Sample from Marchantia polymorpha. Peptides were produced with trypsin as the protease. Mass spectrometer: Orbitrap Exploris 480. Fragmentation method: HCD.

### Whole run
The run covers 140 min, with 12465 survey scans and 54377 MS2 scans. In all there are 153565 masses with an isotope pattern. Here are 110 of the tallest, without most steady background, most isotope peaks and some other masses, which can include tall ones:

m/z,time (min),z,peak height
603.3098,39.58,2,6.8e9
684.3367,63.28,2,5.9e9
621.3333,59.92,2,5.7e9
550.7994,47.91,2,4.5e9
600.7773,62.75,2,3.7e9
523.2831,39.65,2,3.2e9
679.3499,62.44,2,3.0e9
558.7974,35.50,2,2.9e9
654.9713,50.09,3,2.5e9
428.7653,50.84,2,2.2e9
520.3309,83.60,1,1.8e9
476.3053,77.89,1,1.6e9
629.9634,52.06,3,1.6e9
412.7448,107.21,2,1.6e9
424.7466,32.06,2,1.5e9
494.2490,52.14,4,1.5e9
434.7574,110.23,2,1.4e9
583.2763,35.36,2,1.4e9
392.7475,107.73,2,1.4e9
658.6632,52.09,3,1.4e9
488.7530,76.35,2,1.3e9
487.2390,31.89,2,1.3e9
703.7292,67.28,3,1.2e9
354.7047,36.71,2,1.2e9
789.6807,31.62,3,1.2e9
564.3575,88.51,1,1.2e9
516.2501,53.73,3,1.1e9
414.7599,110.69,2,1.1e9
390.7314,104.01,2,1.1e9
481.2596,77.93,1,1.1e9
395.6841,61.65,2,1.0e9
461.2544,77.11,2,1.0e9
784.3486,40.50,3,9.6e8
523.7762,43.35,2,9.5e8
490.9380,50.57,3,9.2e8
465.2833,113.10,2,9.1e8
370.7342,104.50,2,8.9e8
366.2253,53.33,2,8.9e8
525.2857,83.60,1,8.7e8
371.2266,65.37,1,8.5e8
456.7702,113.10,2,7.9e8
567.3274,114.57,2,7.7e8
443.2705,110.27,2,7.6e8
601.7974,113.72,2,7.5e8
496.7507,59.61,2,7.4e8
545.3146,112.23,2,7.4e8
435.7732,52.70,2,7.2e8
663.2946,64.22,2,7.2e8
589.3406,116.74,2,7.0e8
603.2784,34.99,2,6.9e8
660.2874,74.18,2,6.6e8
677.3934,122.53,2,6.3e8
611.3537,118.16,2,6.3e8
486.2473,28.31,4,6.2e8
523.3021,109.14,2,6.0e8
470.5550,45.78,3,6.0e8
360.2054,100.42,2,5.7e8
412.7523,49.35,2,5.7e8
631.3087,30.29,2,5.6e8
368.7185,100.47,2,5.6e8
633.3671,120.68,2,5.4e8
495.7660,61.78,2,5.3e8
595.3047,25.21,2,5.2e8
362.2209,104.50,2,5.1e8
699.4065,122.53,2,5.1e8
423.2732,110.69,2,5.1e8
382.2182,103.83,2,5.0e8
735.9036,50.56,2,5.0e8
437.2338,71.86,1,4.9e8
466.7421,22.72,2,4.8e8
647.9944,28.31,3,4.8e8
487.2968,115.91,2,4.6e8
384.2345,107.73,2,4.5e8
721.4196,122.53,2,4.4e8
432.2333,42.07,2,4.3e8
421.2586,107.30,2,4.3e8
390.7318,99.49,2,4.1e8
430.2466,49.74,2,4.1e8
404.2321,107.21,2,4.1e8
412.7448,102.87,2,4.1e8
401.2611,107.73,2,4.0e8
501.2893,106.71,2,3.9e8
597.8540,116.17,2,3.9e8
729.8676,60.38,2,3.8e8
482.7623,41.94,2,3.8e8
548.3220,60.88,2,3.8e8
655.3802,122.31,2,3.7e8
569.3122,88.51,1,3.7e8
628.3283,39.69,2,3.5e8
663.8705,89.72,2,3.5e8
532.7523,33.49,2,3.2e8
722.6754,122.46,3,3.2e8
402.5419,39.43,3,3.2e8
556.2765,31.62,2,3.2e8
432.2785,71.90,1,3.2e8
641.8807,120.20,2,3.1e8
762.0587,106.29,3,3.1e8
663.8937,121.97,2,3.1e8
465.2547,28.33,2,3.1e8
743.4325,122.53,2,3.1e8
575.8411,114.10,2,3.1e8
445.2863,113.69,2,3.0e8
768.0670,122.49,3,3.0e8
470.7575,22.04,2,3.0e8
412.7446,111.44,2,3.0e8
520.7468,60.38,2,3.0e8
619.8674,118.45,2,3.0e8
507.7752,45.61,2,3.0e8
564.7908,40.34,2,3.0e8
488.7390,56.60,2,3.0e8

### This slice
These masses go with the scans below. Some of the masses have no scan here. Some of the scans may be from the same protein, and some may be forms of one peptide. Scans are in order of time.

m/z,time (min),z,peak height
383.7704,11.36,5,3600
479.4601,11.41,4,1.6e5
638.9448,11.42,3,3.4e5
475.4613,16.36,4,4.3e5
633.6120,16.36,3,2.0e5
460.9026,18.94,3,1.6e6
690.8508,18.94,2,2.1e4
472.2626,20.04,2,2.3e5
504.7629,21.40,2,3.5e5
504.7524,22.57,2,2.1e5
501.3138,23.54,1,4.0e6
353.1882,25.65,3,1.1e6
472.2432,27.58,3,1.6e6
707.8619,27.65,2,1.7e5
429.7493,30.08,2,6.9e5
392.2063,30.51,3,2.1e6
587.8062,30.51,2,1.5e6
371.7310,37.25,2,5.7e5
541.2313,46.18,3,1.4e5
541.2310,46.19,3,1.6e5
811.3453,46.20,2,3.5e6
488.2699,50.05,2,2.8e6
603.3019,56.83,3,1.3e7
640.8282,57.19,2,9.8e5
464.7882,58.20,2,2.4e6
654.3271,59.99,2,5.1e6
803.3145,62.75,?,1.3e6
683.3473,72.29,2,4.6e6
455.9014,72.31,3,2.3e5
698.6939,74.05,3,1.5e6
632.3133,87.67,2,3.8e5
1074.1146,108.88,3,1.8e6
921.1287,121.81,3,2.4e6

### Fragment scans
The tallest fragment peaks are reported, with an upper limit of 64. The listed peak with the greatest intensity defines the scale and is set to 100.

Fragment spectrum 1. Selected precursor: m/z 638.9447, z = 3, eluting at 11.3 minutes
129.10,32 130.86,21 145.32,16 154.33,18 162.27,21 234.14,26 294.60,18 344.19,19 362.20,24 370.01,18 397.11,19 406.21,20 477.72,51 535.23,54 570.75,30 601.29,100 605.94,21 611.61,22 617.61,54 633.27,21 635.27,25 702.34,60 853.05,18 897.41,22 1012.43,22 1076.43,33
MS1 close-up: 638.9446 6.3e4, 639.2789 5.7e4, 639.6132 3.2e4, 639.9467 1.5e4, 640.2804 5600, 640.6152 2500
Identified fragments: 234.14 (y2 +SK); 362.20 (y3 +Q); 1076.43 (y9); 601.29 (b5); 702.34 (b6 +T); 477.72 (b8^2 +HD); 535.23 (b9^2 +D); 570.75 (b10^2 +A); 635.27 (b11^2 +E); 129.10 (y1-18); 344.19 (y3-18); 897.41 (y8-64); 1012.43 (y9-64); 617.61 (prec-64^3); 633.27 (prec-17^3)
Interpretation: RVTEDTHDDAEM(+15.99)HQSK (99%)

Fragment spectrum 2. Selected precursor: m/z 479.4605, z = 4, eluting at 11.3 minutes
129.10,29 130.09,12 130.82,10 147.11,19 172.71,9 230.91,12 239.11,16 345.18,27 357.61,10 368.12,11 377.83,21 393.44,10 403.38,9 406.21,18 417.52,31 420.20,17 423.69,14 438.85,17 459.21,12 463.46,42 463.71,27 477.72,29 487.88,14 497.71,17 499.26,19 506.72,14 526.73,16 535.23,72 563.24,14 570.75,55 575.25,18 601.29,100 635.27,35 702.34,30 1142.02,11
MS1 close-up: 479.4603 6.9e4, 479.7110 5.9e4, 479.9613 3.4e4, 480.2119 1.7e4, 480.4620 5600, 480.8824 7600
Same neutral mass as scan 1, at another charge and at about the same time. Shared peaks include that scan's b5, b6, b8^2, b9^2, b10^2 and b11^2.
Identified fragments: 147.11 (y1 +K); 499.26 (y4 +HQS); 423.69 (y7^2 +AEM(+15.99)); 438.85 (y11^3); 601.29 (b5); 702.34 (b6 +T); 420.20 (b7^2 +H); 477.72 (b8^2 +D); 535.23 (b9^2 +D); 570.75 (b10^2 +A); 635.27 (b11^2 +E); 129.10 (y1-18); 130.09 (y1-17); 345.18 (y3-17); 463.46 (prec-64^4); 239.11 (int(TH)); 368.12 (int(HDD)); 463.71 (prec-64^4 13C)
Interpretation: RVTEDTHDDAEM(+15.99)HQSK (99%)

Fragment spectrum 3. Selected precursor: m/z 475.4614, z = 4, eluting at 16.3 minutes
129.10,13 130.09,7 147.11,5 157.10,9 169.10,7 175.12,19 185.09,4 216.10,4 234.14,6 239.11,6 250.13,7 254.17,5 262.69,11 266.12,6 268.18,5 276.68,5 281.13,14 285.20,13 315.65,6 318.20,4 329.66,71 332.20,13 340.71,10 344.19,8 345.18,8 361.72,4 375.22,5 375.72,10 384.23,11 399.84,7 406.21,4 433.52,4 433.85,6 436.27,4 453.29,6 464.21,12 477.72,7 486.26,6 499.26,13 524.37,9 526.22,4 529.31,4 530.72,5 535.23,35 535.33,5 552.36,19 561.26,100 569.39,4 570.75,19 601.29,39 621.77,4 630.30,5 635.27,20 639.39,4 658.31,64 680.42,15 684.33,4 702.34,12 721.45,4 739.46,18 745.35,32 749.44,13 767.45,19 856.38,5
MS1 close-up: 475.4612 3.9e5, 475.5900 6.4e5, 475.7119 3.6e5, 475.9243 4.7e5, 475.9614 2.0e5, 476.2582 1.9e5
Against scan 1, the neutral mass is about 16.00 Da lighter. Shared peaks include scan 1's b5, b6, b8^2, b9^2, b10^2, b11^2 and y2.
Identified fragments: 147.11 (y1 +K); 234.14 (y2 +S); 499.26 (y4 +HQ); 250.13 (y4^2); 630.30 (y5 +M); 315.65 (y5^2); 530.72 (y9^2); 399.84 (y10^3 +H); 433.52 (y11^3 +T); 486.26 (b4); 601.29 (b5 +D); 702.34 (b6 +T); 477.72 (b8^2 +HD); 535.23 (b9^2 +D); 570.75 (b10^2 +A); 635.27 (b11^2 +E); 129.10 (y1-18); 130.09 (y1-17); 344.19 (y3-18); 345.18 (y3-17); 684.33 (b6-18); 526.22 (b9-18^2); 433.85 (y11^3 13C)
Interpretation: RVTEDTHDDAEMHQSK (99%)
Probably mixed in: KRPAVQSPPSSDR/3 at m/z 475.59, with 175.12 (y1); 453.29 (b4); 464.21 (y4); 552.36 (b5); 561.26 (y5); 658.31 (y6); 680.42 (b6); 745.35 (y7); 767.45 (b7)

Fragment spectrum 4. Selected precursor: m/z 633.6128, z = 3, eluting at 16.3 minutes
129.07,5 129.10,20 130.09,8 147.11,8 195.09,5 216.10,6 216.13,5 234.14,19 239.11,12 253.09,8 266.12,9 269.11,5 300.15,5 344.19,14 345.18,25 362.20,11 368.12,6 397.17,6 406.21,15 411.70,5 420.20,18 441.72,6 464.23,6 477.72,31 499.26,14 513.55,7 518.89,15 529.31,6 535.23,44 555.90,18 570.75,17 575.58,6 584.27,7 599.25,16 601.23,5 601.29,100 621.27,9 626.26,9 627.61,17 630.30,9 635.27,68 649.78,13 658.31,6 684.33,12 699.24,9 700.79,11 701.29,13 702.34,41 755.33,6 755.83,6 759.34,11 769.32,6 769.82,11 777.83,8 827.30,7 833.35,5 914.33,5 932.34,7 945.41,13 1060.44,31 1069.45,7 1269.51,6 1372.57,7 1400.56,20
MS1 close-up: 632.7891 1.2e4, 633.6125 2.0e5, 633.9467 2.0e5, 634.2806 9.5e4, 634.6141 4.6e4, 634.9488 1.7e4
Same neutral mass as scan 3, in a different charge state and at about the same time. Shared peaks include scan 3's b8^2, b9^2, b10^2, b11^2, y1, y2, y4 and y5.
Identified fragments: 147.11 (y1 +K); 234.14 (y2 +S); 362.20 (y3 +Q); 499.26 (y4 +H); 630.30 (y5 +M); 759.34 (y6 +E); 945.41 (y8 +DA); 1060.44 (y9 +D); 599.25 (y10^2 +H); 649.78 (y11^2 +T); 601.29 (b5); 702.34 (b6 +T); 420.20 (b7^2 +H); 477.72 (b8^2 +D); 1069.45 (b9 +D); 535.23 (b9^2); 570.75 (b10^2 +A); 635.27 (b11^2 +E); 1400.56 (b12 +M); 700.79 (b12^2); 769.32 (b13^2 +H); 833.35 (b14^2 +Q); 129.10 (y1-18); 130.09 (y1-17); 216.13 (y2-18); 344.19 (y3-18); 345.18 (y3-17); 584.27 (b5-17); 684.33 (b6-18); 626.26 (b11-18^2); 1372.57 (a12); 627.61 (prec-18^3); 216.10 (int(QS)); 239.11 (int(TH)); 253.09 (int(HD)); 266.12 (int(HQ)); 269.11 (int(MH)); 368.12 (int(HDD)); 397.17 (int(MHQ)); 701.29 (b12^2 13C); 769.82 (b13^2 13C)
Interpretation: RVTEDTHDDAEMHQSK (99%)

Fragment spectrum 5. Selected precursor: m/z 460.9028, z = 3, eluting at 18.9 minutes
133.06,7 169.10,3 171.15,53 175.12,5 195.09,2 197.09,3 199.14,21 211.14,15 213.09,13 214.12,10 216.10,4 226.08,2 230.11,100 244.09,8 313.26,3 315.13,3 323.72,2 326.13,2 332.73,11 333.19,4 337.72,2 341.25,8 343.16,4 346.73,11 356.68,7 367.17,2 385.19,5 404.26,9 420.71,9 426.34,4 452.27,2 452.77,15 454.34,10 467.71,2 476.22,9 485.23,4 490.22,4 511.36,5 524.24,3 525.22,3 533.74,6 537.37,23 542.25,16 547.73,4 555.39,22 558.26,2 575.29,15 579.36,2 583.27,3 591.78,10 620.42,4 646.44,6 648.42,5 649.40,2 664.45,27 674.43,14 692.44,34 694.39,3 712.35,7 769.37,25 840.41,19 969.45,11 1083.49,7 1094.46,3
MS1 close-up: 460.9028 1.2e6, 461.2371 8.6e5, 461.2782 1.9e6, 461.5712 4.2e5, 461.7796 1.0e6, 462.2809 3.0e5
Identified fragments: 175.12 (y1 +R); 333.19 (y3 +GT); 575.29 (y5 +NQ); 712.35 (y6 +H); 356.68 (y6^2); 769.37 (y7 +G); 385.19 (y7^2); 840.41 (y8 +A); 420.71 (y8^2); 969.45 (y9 +E); 485.23 (y9^2); 1083.49 (y10 +N); 542.25 (y10^2); 591.78 (y11^2 +V); 199.14 (b2 +VV); 558.26 (y5-17); 476.22 (y9-18^2); 533.74 (y10-17^2); 583.27 (y11-17^2); 171.15 (a2); 315.13 (int(NEA)); 343.16 (int(VNE))
Interpretation: VVVNEAGHNQGTR (99%)

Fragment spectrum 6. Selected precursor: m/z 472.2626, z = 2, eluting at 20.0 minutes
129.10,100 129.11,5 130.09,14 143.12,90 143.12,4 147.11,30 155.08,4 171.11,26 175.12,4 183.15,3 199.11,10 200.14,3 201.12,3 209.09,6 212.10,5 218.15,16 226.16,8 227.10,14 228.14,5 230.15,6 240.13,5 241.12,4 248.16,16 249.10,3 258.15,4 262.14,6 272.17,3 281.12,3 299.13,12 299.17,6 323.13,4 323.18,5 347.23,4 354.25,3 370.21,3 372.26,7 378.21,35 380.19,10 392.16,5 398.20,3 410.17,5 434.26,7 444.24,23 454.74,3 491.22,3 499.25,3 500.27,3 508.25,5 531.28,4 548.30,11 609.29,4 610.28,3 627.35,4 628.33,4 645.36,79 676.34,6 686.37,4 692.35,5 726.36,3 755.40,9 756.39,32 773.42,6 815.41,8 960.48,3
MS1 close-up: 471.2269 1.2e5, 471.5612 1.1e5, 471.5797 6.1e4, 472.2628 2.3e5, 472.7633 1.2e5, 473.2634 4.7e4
Identified fragments: 147.11 (y1 +K); 248.16 (y2 +T); 347.23 (y3 +V); 434.26 (y4 +S); 548.30 (y5 +N); 645.36 (y6 +P); 323.18 (y6^2); 773.42 (y7 +Q); 171.11 (b2 +AV); 299.17 (b3 +Q); 129.10 (y1-18); 130.09 (y1-17); 230.15 (y2-18); 531.28 (y5-17); 627.35 (y6-18); 628.33 (y6-17); 755.40 (y7-18); 756.39 (y7-17); 378.21 (y7-18^2); 143.12 (a2); 200.14 (int(VQ-28)); 201.12 (int(VT)); 212.10 (int(PN)); 228.14 (int(VQ)); 281.12 (int(PNS-18)); 299.13 (int(PNS)); 398.20 (int(PNSV)); 499.25 (int(PNSVT))
Interpretation: AVQPNSVTK (99%)
Probably mixed in: KEEIPEAK/2 at m/z 472.26, with 218.15 (y2); 258.15 (b2); 444.24 (y4); 500.27 (b4); 686.37 (y6); 726.36 (b6); 815.41 (y7)

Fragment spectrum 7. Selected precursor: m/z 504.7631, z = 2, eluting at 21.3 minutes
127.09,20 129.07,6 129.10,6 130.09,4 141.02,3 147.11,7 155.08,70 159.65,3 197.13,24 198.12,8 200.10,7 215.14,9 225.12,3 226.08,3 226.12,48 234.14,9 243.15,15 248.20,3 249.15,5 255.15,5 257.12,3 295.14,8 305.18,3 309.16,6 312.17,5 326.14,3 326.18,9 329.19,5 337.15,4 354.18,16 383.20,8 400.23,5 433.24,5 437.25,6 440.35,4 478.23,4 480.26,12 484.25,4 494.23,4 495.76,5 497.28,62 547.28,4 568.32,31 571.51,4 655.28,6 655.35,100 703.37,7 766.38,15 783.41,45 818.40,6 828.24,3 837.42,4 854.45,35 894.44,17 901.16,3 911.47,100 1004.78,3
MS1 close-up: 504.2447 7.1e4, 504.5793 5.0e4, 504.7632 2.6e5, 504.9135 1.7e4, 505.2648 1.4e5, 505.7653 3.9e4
Identified fragments: 329.19 (y3 +GPR); 400.23 (y4 +A); 497.28 (y5 +P); 249.15 (y5^2); 568.32 (y6 +A); 655.35 (y7 +S); 783.41 (y8 +Q); 854.45 (y9 +A); 911.47 (y10 +G); 155.08 (b2 +PG); 226.12 (b3 +A); 354.18 (b4 +Q); 255.15 (y2-17); 312.17 (y3-17); 383.20 (y4-17); 480.26 (y5-17); 766.38 (y8-17); 837.42 (y9-17); 894.44 (y10-17); 337.15 (b4-17); 494.23 (b6-18); 127.09 (a2); 198.12 (a3); 326.18 (a4); 495.76 (prec-18^2); 129.07 (int(GA)); 200.10 (int(AQ)); 257.12 (int(GAQ))
Interpretation: PGAQSAPAGPR (99%)

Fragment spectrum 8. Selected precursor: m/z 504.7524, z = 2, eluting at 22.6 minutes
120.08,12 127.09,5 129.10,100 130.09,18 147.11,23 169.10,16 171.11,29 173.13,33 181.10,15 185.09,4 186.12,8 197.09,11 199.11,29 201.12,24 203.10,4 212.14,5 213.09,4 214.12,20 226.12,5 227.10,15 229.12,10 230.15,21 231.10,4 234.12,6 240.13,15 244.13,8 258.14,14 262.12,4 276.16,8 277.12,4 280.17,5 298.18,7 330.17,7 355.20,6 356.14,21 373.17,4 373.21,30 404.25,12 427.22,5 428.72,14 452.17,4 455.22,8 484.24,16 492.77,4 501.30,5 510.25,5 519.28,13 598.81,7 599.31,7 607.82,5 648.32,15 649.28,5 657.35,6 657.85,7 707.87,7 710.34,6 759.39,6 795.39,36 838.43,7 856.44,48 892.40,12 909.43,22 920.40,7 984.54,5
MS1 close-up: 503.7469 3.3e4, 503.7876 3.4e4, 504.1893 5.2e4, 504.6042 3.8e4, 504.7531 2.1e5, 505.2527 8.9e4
Identified fragments: 147.11 (y1 +K); 276.16 (y2 +E); 404.25 (y3 +K); 519.28 (y4 +D); 648.32 (y5 +E); 795.39 (y6 +F); 909.43 (y7 +N); 455.22 (y7^2); 214.12 (b2 +VN); 129.10 (y1-18); 130.09 (y1-17); 258.14 (y2-18); 892.40 (y7-17); 197.09 (b2-17); 186.12 (a2); 373.17 (int(EDK)); 120.08 (Imm-F)
Interpretation: VNFEDKEK (99%)

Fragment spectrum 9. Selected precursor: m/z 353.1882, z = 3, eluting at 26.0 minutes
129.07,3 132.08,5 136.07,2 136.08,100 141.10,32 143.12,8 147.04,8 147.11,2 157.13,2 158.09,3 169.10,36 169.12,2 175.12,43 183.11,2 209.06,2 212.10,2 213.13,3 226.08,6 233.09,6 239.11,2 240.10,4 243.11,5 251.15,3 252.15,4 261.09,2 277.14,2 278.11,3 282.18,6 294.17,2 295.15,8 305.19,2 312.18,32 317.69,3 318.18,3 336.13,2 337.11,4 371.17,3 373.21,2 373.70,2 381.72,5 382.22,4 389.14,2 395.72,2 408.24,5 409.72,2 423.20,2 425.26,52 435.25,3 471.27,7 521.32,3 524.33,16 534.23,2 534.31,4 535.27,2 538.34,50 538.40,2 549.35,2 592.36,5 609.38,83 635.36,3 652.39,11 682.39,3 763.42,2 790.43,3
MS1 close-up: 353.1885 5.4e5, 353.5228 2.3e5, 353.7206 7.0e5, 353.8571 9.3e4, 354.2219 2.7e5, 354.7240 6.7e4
Identified fragments: 175.12 (y1 +R); 312.18 (y2 +H); 425.26 (y3 +I); 213.13 (y3^2); 524.33 (y4 +V); 652.39 (y5 +Q); 278.11 (b2 +YN); 534.23 (b4 +QQ); 158.09 (y1-17); 294.17 (y2-18); 295.15 (y2-17); 408.24 (y3-17); 635.36 (y5-17); 318.18 (y5-17^2); 763.42 (y6-17); 382.22 (y6-17^2); 261.09 (b2-17); 389.14 (b3-17); 243.11 (int(NQ)); 251.15 (int(IH)); 371.17 (int(NQQ)); 136.08 (Imm-Y)
Interpretation: YNQQVIHR (99%)

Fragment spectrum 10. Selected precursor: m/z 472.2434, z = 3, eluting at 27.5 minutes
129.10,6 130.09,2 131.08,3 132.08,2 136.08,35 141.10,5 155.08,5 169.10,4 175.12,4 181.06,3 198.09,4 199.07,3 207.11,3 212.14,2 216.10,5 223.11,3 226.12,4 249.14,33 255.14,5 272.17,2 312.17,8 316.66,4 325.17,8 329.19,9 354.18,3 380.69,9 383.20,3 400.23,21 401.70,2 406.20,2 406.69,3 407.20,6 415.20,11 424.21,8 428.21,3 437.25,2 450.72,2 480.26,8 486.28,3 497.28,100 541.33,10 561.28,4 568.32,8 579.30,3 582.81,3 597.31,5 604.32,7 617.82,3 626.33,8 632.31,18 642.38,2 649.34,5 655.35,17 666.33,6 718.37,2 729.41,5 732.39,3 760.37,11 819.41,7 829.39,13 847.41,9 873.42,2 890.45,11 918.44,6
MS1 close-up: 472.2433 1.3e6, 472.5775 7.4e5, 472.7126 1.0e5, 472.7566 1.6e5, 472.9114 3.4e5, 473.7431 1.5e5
Compared with scan 7, the neutral mass is about 406.20 Da heavier. Shared peaks include that scan's y3, y4, y5, y5^2, y6 and y7. Moved by the same mass: that scan's b2 to 561.28 (b5 here), b3 to 632.31 (b6 here), b4 to 760.37 (b7 here).
Identified fragments: 175.12 (y1 +R); 272.17 (y2 +P); 329.19 (y3 +G); 400.23 (y4 +A); 497.28 (y5 +P); 249.14 (y5^2); 568.32 (y6 +A); 655.35 (y7 +S); 582.81 (y12^2); 626.33 (y13^2 +S); 407.20 (b3 +YSR); 561.28 (b5 +PG); 632.31 (b6 +A); 316.66 (b6^2); 760.37 (b7 +Q); 380.69 (b7^2); 847.41 (b8 +S); 424.21 (b8^2); 918.44 (b9 +A); 255.14 (y2-17); 312.17 (y3-17); 383.20 (y4-17); 480.26 (y5-17); 617.82 (y13-17^2); 829.39 (b8-18); 415.20 (b8-18^2); 450.72 (b9-18^2); 223.11 (a2); 604.32 (a6); 819.41 (a8); 890.45 (a9); 141.10 (int(AP-28)); 155.08 (int(PG)); 169.10 (int(AP)); 198.09 (int(QS-18)); 216.10 (int(QS)); 226.12 (int(PGA)); 354.18 (int(PGAQ)); 136.08 (Imm-Y)
Interpretation: YSRPGAQSAPAGPR (99%)

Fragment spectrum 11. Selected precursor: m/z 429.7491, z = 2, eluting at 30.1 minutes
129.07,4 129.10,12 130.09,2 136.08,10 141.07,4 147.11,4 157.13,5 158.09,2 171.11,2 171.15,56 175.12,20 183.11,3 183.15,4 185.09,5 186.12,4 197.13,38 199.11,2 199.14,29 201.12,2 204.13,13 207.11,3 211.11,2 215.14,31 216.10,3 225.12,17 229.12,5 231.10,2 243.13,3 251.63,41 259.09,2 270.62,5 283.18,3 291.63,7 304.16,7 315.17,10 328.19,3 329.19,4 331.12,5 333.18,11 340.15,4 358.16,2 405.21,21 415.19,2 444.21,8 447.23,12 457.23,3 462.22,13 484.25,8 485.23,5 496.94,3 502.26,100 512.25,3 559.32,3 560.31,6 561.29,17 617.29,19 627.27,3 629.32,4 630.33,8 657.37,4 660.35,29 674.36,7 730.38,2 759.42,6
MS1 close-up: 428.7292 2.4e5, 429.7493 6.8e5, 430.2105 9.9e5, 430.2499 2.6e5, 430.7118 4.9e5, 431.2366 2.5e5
Identified fragments: 147.11 (y1 +K); 204.13 (y2 +G); 333.18 (y3 +E); 462.22 (y4 +E); 561.29 (y5 +V); 660.35 (y6 +V); 759.42 (y7 +V); 199.14 (b2 +VV); 129.10 (y1-18); 130.09 (y1-17); 186.12 (y2-18); 315.17 (y3-18); 444.21 (y4-18); 171.15 (a2); 328.19 (int(VVE)); 457.23 (int(VVEE))
Interpretation: VVVVEEGK (99%)
Probably mixed in: ELDPTER/2 at m/z 430.21, with 175.12 (y1); 243.13 (b2); 304.16 (y2); 358.16 (b3); 405.21 (y3); 502.26 (y4); 617.29 (y5); 730.38 (y6)

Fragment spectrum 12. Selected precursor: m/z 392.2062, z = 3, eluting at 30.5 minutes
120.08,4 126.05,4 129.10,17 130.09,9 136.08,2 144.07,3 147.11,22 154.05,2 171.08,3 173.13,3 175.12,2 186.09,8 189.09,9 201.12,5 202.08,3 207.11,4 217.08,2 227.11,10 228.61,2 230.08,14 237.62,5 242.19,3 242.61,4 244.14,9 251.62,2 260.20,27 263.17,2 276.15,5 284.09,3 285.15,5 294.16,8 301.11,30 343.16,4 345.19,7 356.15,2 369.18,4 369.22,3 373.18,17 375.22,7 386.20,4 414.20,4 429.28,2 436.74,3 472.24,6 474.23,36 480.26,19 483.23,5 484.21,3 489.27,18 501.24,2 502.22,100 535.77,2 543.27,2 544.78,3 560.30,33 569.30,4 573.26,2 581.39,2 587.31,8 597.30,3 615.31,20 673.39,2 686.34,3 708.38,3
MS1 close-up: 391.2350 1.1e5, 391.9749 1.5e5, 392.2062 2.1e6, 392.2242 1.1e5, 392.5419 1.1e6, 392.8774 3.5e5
Identified fragments: 147.11 (y1 +K); 260.20 (y2 +I); 375.22 (y3 +D); 489.27 (y4 +N); 560.30 (y5 +A); 673.39 (y6 +I); 244.14 (b2 +SR); 373.18 (b3 +E); 502.22 (b4 +E); 251.62 (b4^2); 615.31 (b5 +I); 686.34 (b6 +A); 129.10 (y1-18); 130.09 (y1-17); 242.19 (y2-18); 472.24 (y4-17); 543.27 (y5-17); 535.77 (y9-17^2); 227.11 (b2-17); 356.15 (b3-17); 484.21 (b4-18); 242.61 (b4-18^2); 597.30 (b5-18); 345.19 (a3); 474.23 (a4); 587.31 (a5); 386.20 (prec-18^3); 186.09 (int(AN)); 202.08 (int(ND-28)); 230.08 (int(ND)); 301.11 (int(AND)); 343.16 (int(NDI)); 414.20 (int(IAND))
Interpretation: SREEIANDIK (99%)

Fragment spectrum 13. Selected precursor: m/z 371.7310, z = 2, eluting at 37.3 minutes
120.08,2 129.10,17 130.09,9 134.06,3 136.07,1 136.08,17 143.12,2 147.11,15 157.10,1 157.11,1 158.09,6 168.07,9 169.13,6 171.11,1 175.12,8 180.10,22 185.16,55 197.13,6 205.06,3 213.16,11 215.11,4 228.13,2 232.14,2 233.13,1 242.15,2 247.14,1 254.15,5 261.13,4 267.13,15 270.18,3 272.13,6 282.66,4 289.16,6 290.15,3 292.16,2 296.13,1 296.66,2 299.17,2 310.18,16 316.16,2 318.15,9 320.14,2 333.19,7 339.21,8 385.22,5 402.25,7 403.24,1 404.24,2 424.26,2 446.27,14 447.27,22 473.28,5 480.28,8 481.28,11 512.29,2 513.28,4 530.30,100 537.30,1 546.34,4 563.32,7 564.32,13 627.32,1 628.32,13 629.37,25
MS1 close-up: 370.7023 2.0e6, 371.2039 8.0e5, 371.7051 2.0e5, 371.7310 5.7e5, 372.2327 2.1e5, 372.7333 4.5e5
Identified fragments: 175.12 (y1 +R); 232.14 (y2 +G); 289.16 (y3 +G); 402.25 (y4 +L); 473.28 (y5 +A); 530.30 (y6 +G); 629.37 (y7 +V); 213.16 (b2 +IV); 270.18 (b3 +G); 157.11 (y1-18); 158.09 (y1-17); 215.11 (y2-17); 272.13 (y3-17); 385.22 (y4-17); 513.28 (y6-17); 185.16 (a2); 129.10 (int(VG-28)); 143.12 (int(LG-28)); 157.10 (int(VG)); 171.11 (int(LG)); 228.13 (int(VGA)); 242.15 (int(GAL)); 299.17 (int(GALG))
Interpretation: IVGALGGR (99%)

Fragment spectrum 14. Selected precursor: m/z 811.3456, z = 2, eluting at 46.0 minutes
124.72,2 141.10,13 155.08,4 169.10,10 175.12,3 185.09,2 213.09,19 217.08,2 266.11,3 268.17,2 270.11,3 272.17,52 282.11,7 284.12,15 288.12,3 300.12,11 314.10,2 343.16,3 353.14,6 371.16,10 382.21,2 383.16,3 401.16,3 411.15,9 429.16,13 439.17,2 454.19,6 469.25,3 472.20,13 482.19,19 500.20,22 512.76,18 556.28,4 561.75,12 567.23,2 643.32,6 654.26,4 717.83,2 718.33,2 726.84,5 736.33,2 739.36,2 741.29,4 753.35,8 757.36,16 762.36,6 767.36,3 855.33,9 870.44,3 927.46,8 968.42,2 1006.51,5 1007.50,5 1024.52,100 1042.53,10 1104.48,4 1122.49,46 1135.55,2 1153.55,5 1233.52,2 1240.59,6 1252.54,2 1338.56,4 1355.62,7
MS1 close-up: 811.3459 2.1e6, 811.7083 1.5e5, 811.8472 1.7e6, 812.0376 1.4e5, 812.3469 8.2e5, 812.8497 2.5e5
Identified fragments: 175.12 (y1 +R); 272.17 (y2 +P); 439.17 (y3 +S(+79.97)); 567.23 (y5 +GA); 741.29 (y7 +SS); 855.33 (y8 +N); 1122.49 (y11 +PGI); 561.75 (y11^2); 1338.56 (y13 +SE); 169.10 (b2 +AP); 284.12 (b3 +D); 371.16 (b4 +S); 500.20 (b5 +E); 767.36 (b8 +PGI); 469.25 (y5-98); 556.28 (y6-98); 643.32 (y7-98); 757.36 (y8-98); 870.44 (y9-98); 927.46 (y10-98); 1024.52 (y11-98); 1104.48 (y11-18); 512.76 (y11-98^2); 1153.55 (y12-98); 1233.52 (y12-18); 1240.59 (y13-98); 1355.62 (y14-98); 726.84 (y15-98^2); 266.11 (b3-18); 353.14 (b4-18); 482.19 (b5-18); 1252.54 (b14-98); 141.10 (a2); 343.16 (a4); 472.20 (a5); 739.36 (a8); 762.36 (prec-98^2); 155.08 (int(PG)); 185.09 (int(PD-28)); 213.09 (int(PD)); 217.08 (int(SE)); 268.17 (int(PGI)); 282.11 (int(PDS-18)); 300.12 (int(PDS)); 382.21 (int(PGIN)); 429.16 (int(PDSE))
Interpretation: APDSEPGINSSGAS(+79.97)PR (99%)

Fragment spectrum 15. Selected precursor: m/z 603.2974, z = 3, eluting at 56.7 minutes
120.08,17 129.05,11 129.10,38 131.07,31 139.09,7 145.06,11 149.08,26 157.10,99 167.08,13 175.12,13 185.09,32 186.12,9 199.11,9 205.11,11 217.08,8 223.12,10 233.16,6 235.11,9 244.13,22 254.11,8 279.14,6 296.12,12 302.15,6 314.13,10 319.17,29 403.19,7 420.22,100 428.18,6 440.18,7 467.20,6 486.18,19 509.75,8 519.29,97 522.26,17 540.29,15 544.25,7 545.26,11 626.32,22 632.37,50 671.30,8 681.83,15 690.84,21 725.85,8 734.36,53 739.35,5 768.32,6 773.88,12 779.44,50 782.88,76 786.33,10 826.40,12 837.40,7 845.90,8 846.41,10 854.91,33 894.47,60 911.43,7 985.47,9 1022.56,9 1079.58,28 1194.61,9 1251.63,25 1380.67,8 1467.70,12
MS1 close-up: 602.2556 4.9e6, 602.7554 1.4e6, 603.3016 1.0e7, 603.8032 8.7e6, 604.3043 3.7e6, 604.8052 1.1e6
Identified fragments: 175.12 (y1 +R); 319.17 (y3 +GS); 420.22 (y4 +T); 519.29 (y5 +V); 632.37 (y6 +L); 779.44 (y7 +F); 894.47 (y8 +D); 1022.56 (y9 +K); 1079.58 (y10 +G); 540.29 (y10^2); 1194.61 (y11 +D); 1251.63 (y12 +G); 626.32 (y12^2); 1380.67 (y13 +E); 690.84 (y13^2); 1467.70 (y14 +S); 734.36 (y14^2); 782.88 (y15^2 +P); 522.26 (y15^3); 826.40 (y16^2 +S); 854.91 (y17^2 +G); 157.10 (b2 +VG); 244.13 (b3 +S); 786.33 (b9); 773.88 (b16^2); 302.15 (y3-17); 403.19 (y4-17); 681.83 (y13-18^2); 845.90 (y17-18^2); 139.09 (b2-18); 768.32 (b9-18); 129.10 (a2); 145.06 (int(GS)); 167.08 (int(SP-18)); 185.09 (int(SP)); 186.12 (int(GK)); 217.08 (int(SE)); 296.12 (int(PSE-18)); 314.13 (int(PSE)); 486.18 (int(PSEGD)); 120.08 (Imm-F); 846.41 (y17-18^2 13C)
Interpretation: VGSPSEGDGKDFLVTGSR (99%)

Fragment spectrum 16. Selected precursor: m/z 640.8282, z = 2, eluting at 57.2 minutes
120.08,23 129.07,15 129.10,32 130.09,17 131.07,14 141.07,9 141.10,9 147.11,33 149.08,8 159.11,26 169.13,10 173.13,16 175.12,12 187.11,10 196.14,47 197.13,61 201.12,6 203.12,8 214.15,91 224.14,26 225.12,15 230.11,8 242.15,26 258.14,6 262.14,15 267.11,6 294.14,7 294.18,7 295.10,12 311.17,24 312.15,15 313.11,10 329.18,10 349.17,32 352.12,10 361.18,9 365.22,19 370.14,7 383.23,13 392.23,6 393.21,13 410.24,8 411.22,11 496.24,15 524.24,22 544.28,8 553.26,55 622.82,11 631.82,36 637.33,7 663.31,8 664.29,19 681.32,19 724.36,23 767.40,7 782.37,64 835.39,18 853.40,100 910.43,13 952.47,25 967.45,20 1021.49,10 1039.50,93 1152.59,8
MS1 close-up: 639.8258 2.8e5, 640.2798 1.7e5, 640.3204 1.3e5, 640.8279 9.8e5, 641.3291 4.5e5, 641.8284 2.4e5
Identified fragments: 147.11 (y1 +K); 262.14 (y2 +D); 349.17 (y3 +S); 496.24 (y4 +F); 553.26 (y5 +G); 681.32 (y6 +Q); 782.37 (y7 +T); 853.40 (y8 +A); 952.47 (y9 +V); 1039.50 (y10 +S); 1152.59 (y11 +L); 242.15 (b2 +QL); 329.18 (b3 +S); 129.10 (y1-18); 130.09 (y1-17); 663.31 (y6-18); 664.29 (y6-17); 835.39 (y8-18); 1021.49 (y10-18); 224.14 (b2-18); 225.12 (b2-17); 311.17 (b3-18); 312.15 (b3-17); 410.24 (b4-18); 411.22 (b4-17); 767.40 (b8-18); 214.15 (a2); 631.82 (prec-18^2); 159.11 (int(SV-28)); 173.13 (int(LS-28)); 187.11 (int(SV)); 201.12 (int(LS)); 230.11 (int(TQ)); 258.14 (int(SVA)); 120.08 (Imm-F)
Interpretation: QLSVATQGFSDK (99%)

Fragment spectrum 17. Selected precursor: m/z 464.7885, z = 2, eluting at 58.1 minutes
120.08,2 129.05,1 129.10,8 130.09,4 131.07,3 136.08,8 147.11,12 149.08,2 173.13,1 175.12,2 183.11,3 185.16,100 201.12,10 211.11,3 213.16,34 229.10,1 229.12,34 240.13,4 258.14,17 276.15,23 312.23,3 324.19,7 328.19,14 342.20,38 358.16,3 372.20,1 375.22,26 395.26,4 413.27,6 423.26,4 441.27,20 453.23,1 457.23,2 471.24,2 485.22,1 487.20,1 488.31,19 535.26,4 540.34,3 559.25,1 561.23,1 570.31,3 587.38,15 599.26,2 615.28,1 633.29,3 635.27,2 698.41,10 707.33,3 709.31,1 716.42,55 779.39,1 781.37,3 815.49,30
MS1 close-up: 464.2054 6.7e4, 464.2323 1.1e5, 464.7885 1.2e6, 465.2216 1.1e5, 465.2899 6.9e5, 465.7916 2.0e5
Identified fragments: 147.11 (y1 +K); 276.15 (y2 +E); 375.22 (y3 +V); 488.31 (y4 +L); 587.38 (y5 +V); 716.42 (y6 +E); 815.49 (y7 +V); 213.16 (b2 +IV); 342.20 (b3 +E); 441.27 (b4 +V); 129.10 (y1-18); 130.09 (y1-17); 258.14 (y2-18); 698.41 (y6-18); 324.19 (b3-18); 423.26 (b4-18); 185.16 (a2); 413.27 (a4); 201.12 (int(VE-28)); 211.11 (int(VE-18)); 229.12 (int(VE)); 312.23 (int(VLV)); 328.19 (int(VEV))
Interpretation: IVEVLVEK (99%)

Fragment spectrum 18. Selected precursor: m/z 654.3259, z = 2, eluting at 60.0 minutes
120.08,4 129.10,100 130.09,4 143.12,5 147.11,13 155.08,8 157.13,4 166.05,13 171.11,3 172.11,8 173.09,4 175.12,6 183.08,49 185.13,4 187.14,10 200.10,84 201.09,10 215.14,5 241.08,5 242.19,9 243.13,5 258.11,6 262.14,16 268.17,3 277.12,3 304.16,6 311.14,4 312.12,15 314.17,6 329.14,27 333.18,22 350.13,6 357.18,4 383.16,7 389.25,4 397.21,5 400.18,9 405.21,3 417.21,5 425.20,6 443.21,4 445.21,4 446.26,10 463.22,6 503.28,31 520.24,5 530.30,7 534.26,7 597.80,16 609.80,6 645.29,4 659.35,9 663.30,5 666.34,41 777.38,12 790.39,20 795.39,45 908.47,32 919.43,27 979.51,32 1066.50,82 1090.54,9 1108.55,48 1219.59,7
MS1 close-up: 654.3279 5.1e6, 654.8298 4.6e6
Identified fragments: 147.11 (y1 +K); 262.14 (y2 +D); 333.18 (y3 +A); 446.26 (y4 +L); 503.28 (y5 +G); 666.34 (y6 +Y); 795.39 (y7 +E); 908.47 (y8 +I); 979.51 (y9 +A); 1108.55 (y10 +E); 200.10 (b2 +AQ); 329.14 (b3 +E); 400.18 (b4 +A); 129.10 (y1-18); 130.09 (y1-17); 777.38 (y7-18); 1090.54 (y10-18); 1219.59 (y11-17); 609.80 (y11-18^2); 183.08 (b2-17); 311.14 (b3-18); 312.12 (b3-17); 383.16 (b4-17); 172.11 (a2); 143.12 (int(GL-28)); 157.13 (int(AI-28)); 171.11 (int(GL)); 173.09 (int(EA-28)); 185.13 (int(AI)); 201.09 (int(EA)); 215.14 (int(IE-28)); 243.13 (int(IE)); 258.11 (int(QE)); 314.17 (int(EAI)); 350.13 (int(EYG)); 357.18 (int(GLAD)); 405.21 (int(YGLA)); 443.21 (int(EAIE)); 463.22 (int(IEYG))
Interpretation: AQEAIEYGLADK (99%)

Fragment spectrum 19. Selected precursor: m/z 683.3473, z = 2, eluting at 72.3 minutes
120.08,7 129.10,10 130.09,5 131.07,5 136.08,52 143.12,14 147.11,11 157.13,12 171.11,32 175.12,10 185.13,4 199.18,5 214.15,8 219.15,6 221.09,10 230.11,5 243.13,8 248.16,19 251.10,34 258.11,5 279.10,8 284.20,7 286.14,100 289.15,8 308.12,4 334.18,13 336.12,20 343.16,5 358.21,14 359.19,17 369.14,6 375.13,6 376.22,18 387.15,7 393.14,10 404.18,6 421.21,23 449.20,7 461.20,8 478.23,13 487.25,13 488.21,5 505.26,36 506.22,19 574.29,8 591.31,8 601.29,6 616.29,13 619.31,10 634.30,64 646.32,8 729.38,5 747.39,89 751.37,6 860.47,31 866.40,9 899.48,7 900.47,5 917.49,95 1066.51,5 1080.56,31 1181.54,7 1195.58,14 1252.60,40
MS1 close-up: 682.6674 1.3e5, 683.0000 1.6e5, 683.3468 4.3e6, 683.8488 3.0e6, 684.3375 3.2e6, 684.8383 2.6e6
Identified fragments: 147.11 (y1 +K); 248.16 (y2 +T); 376.22 (y3 +Q); 505.26 (y4 +E); 634.30 (y5 +E); 747.39 (y6 +I); 860.47 (y7 +L); 917.49 (y8 +G); 1080.56 (y9 +Y); 1195.58 (y10 +D); 1252.60 (y11 +G); 171.11 (b2 +LG); 286.14 (b3 +D); 449.20 (b4 +Y); 506.22 (b5 +G); 619.31 (b6 +L); 129.10 (y1-18); 130.09 (y1-17); 358.21 (y3-18); 359.19 (y3-17); 487.25 (y4-18); 616.29 (y5-18); 729.38 (y6-18); 899.48 (y8-18); 900.47 (y8-17); 488.21 (b5-18); 143.12 (a2); 421.21 (a4); 478.23 (a5); 591.31 (a6); 221.09 (int(YG)); 230.11 (int(QT)); 243.13 (int(IE)); 251.10 (int(DY-28)); 258.11 (int(EQ)); 279.10 (int(DY)); 284.20 (int(GLI)); 334.18 (int(YGL)); 336.12 (int(GDY)); 369.14 (int(EEQ-18)); 387.15 (int(EEQ)); 393.14 (int(GDYG)); 136.08 (Imm-Y)
Interpretation: LGDYGLIEEQTK (99%)
Probably mixed in: ALDSIDQAVYDR/2 at m/z 683.33, with 175.12 (y1); 185.13 (b2); 751.37 (y6); 866.40 (y7); 1066.51 (y9); 1181.54 (y10)

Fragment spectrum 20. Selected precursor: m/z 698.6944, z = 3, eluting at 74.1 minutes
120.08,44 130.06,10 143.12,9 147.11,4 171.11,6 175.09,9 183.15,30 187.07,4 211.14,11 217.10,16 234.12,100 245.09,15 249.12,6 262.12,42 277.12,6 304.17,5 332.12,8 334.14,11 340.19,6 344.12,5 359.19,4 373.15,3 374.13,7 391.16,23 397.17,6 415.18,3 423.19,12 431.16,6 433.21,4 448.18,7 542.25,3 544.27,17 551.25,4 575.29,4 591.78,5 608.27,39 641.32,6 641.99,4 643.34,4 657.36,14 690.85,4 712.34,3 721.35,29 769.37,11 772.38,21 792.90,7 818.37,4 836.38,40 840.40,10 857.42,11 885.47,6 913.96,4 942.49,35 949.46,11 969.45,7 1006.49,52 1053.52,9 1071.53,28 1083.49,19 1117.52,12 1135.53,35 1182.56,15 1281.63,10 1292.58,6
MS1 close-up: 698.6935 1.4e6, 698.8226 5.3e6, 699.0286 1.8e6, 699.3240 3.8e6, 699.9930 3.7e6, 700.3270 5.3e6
Against scan 5, the neutral mass is about 713.37 Da heavier. Shared peaks include scan 5's y5, y6, y7, y8, y9, y10, y10^2 and y11^2.
Identified fragments: 575.29 (y5); 712.34 (y6 +H); 769.37 (y7 +G); 840.40 (y8 +A); 969.45 (y9 +E); 1083.49 (y10 +N); 542.25 (y10^2); 1182.56 (y11 +V); 591.78 (y11^2); 1281.63 (y12 +V); 641.32 (y12^2); 690.85 (y13^2 +V); 792.90 (y15^2 +GF); 857.42 (y16^2 +E); 913.96 (y17^2 +I); 641.99 (y18^3 +P); 171.11 (b2 +VA); 143.12 (a2); 120.08 (Imm-F)
Interpretation: VAPIEGFVVVNEAGHNQGTR (99%)
Probably mixed in: NFEGLDLGQM(+15.99)EK/2 at m/z 698.82, with 147.11 (y1); 262.12 (b2); 391.16 (b3); 423.19 (y3); 448.18 (b4); 551.25 (y4); 608.27 (y5); 721.35 (y6); 836.38 (y7); 949.46 (y8); 1006.49 (y9); 1135.53 (y10)

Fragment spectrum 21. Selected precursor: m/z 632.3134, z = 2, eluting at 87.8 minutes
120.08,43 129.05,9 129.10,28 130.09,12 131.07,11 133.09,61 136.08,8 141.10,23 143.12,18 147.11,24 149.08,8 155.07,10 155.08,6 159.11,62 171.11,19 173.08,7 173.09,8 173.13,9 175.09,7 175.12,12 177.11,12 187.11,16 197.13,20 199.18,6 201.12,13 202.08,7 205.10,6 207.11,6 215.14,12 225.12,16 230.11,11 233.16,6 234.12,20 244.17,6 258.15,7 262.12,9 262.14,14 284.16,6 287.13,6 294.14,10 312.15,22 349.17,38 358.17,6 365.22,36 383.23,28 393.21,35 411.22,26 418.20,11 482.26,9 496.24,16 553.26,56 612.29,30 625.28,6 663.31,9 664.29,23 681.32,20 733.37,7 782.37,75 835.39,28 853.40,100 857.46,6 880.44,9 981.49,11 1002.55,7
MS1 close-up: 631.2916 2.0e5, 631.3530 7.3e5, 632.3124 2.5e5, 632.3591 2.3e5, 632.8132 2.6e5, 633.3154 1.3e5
Compared with scan 16, the neutral mass is about 17.03 Da lighter. The peaks in common include that scan's y1, y2, y3, y4, y5, y6, y7 and y8. Shifted by that mass: that scan's b2 to 225.12, b3 to 312.15.
Identified fragments: 147.11 (y1 +K); 262.14 (y2 +D); 349.17 (y3 +S); 496.24 (y4 +F); 553.26 (y5 +G); 681.32 (y6 +Q); 782.37 (y7 +T); 853.40 (y8 +A); 225.12 (b2 +(-17.03)-QL); 312.15 (b3 +S); 411.22 (b4 +V); 482.26 (b5 +A); 129.10 (y1-18); 130.09 (y1-17); 663.31 (y6-18); 664.29 (y6-17); 835.39 (y8-18); 418.20 (y8-18^2); 207.11 (b2-18); 294.14 (b3-18); 393.21 (b4-18); 197.13 (a2); 284.16 (a3); 383.23 (a4); 143.12 (int(VA-28)); 155.08 (int(AT-18)); 159.11 (int(SV-28)); 171.11 (int(VA)); 173.09 (int(AT)); 173.13 (int(LS-28)); 187.11 (int(SV)); 201.12 (int(LS)); 205.10 (int(GF)); 230.11 (int(TQ)); 258.15 (int(SVA)); 287.13 (int(TQG)); 358.17 (int(ATQG)); 120.08 (Imm-F)
Interpretation: (-17.03)-QLSVATQGFSDK (99%)

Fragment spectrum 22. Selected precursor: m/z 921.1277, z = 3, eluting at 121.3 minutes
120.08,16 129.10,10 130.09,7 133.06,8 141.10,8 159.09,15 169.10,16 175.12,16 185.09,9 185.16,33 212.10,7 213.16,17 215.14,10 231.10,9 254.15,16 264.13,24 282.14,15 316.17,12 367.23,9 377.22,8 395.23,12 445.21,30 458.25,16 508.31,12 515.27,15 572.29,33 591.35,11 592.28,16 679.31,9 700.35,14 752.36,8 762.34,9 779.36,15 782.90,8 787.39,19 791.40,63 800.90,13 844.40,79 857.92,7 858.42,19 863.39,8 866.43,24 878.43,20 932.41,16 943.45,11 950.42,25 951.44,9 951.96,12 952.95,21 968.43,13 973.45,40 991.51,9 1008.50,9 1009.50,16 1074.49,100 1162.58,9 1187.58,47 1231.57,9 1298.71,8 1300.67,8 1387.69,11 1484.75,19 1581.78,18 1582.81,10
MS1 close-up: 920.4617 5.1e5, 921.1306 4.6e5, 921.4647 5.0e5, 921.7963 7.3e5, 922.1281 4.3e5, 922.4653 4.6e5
Identified fragments: 175.12 (y1 +R); 458.25 (y3 +PW); 515.27 (y4 +G); 572.29 (y5 +G); 700.35 (y6 +Q); 787.39 (y7 +S); 844.40 (y8 +G); 973.45 (y9 +E); 1074.49 (y10 +T); 1187.58 (y11 +I); 1300.67 (y12 +I); 1387.69 (y13 +S); 1484.75 (y14 +P); 791.40 (y15^2 +P); 213.16 (b2 +VI); 1162.58 (b11-18); 185.16 (a2); 141.10 (int(PA-28)); 169.10 (int(PA)); 185.09 (int(SP)); 212.10 (int(GGP)); 215.14 (int(IT)); 231.10 (int(TE)); 264.13 (int(SPP-18)); 282.14 (int(SPP)); 316.17 (int(PAF)); 395.23 (int(PPSI)); 445.21 (int(PAFE)); 508.31 (int(PPSII)); 592.28 (int(PAFEF)); 679.31 (int(PAFEFS)); 120.08 (Imm-F); 159.09 (Imm-W)
Interpretation: VIPAFEFSTTSPPSIITEGSQGGPWR (99%)

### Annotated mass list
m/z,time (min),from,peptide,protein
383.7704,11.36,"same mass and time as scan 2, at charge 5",RVTEDTHDDAEM(+15.99)HQSK,Uncharacterized protein (A0AAF6BQF0)
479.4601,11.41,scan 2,RVTEDTHDDAEM(+15.99)HQSK,Uncharacterized protein (A0AAF6BQF0)
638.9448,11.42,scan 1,RVTEDTHDDAEM(+15.99)HQSK,Uncharacterized protein (A0AAF6BQF0)
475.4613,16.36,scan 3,RVTEDTHDDAEMHQSK,Uncharacterized protein (A0AAF6BQF0)
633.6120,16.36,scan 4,RVTEDTHDDAEMHQSK,Uncharacterized protein (A0AAF6BQF0)
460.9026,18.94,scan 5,VVVNEAGHNQGTR,Agenet domain-containing protein (A0A176WAB5)
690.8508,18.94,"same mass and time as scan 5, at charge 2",VVVNEAGHNQGTR,Agenet domain-containing protein (A0A176WAB5)
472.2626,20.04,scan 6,AVQPNSVTK,ATP-dependent Clp protease proteolytic subunit (A0A176WNJ4)
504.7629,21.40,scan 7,PGAQSAPAGPR,ATP-dependent Clp protease proteolytic subunit (A0A176WNJ4)
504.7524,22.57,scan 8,VNFEDKEK,Uncharacterized protein (A0AAF6BQF0)
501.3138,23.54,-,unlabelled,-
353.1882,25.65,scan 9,YNQQVIHR,non-specific serine/threonine protein kinase (A0A176VW87)
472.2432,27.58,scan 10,YSRPGAQSAPAGPR,ATP-dependent Clp protease proteolytic subunit (A0A176WNJ4)
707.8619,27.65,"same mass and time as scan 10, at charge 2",YSRPGAQSAPAGPR,ATP-dependent Clp protease proteolytic subunit (A0A176WNJ4)
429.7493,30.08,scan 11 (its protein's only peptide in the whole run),VVVVEEGK,K Homology domain-containing protein (A0A2R6WCG2) (rests on one peptide)
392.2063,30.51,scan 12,SREEIANDIK,ATP-dependent Clp protease proteolytic subunit (A0A176WNJ4)
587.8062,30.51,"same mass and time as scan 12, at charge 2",SREEIANDIK,ATP-dependent Clp protease proteolytic subunit (A0A176WNJ4)
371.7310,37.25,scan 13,IVGALGGR,AAA+ ATPase domain-containing protein (A0A176W9Q2)
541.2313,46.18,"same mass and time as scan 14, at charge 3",APDSEPGINSSGAS(+79.97)PR,Agenet domain-containing protein (A0A176WAB5)
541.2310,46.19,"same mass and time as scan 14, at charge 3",APDSEPGINSSGAS(+79.97)PR,Agenet domain-containing protein (A0A176WAB5)
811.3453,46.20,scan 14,APDSEPGINSSGAS(+79.97)PR,Agenet domain-containing protein (A0A176WAB5)
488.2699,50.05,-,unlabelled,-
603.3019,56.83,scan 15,VGSPSEGDGKDFLVTGSR,Uncharacterized protein (A0AAF6BQF0)
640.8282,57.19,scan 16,QLSVATQGFSDK,non-specific serine/threonine protein kinase (A0A176VW87)
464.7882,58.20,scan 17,IVEVLVEK,AAA+ ATPase domain-containing protein (A0A176W9Q2)
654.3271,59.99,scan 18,AQEAIEYGLADK,ATP-dependent Clp protease proteolytic subunit (A0A176WNJ4)
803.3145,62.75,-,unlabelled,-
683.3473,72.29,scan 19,LGDYGLIEEQTK,non-specific serine/threonine protein kinase (A0A176VW87)
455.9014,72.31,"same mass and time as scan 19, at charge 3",LGDYGLIEEQTK,non-specific serine/threonine protein kinase (A0A176VW87)
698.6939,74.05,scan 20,VAPIEGFVVVNEAGHNQGTR,Agenet domain-containing protein (A0A176WAB5)
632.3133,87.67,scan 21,(-17.03)-QLSVATQGFSDK,non-specific serine/threonine protein kinase (A0A176VW87)
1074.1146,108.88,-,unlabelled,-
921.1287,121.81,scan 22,VIPAFEFSTTSPPSIITEGSQGGPWR,Uncharacterized protein (A0AAF6BQF0)

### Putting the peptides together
- Scans 1, 2, 3, 4, 8, 15 and 22: 4 peptides of Uncharacterized protein (Mp_6g09950, A0AAF6BQF0). These scans cover residues 43-60, 459-466 and 565-606 of its 766 residues.
- Scans 5, 14 and 20: 3 peptides of Agenet domain-containing protein (AXG93_3893s1370, A0A176WAB5). These scans cover residues 162-197 of its 1082 residues.
- Scans 6, 7, 10, 12 and 18: 5 peptides of ATP-dependent Clp protease proteolytic subunit (AXG93_4735s1030, A0A176WNJ4). These scans cover residues 284-292, 333-342, 349-360 and 388-401 of its 401 residues.
- Scans 9, 16, 19 and 21: 3 peptides of non-specific serine/threonine protein kinase (AXG93_523s1220, A0A176VW87). These scans cover residues 408-419, 534-541 and 558-569 of its 726 residues.
- Scans 13 and 17: 2 peptides of AAA+ ATPase domain-containing protein (AXG93_2090s1200, A0A176W9Q2). These scans cover residues 551-558 and 659-666 of its 698 residues.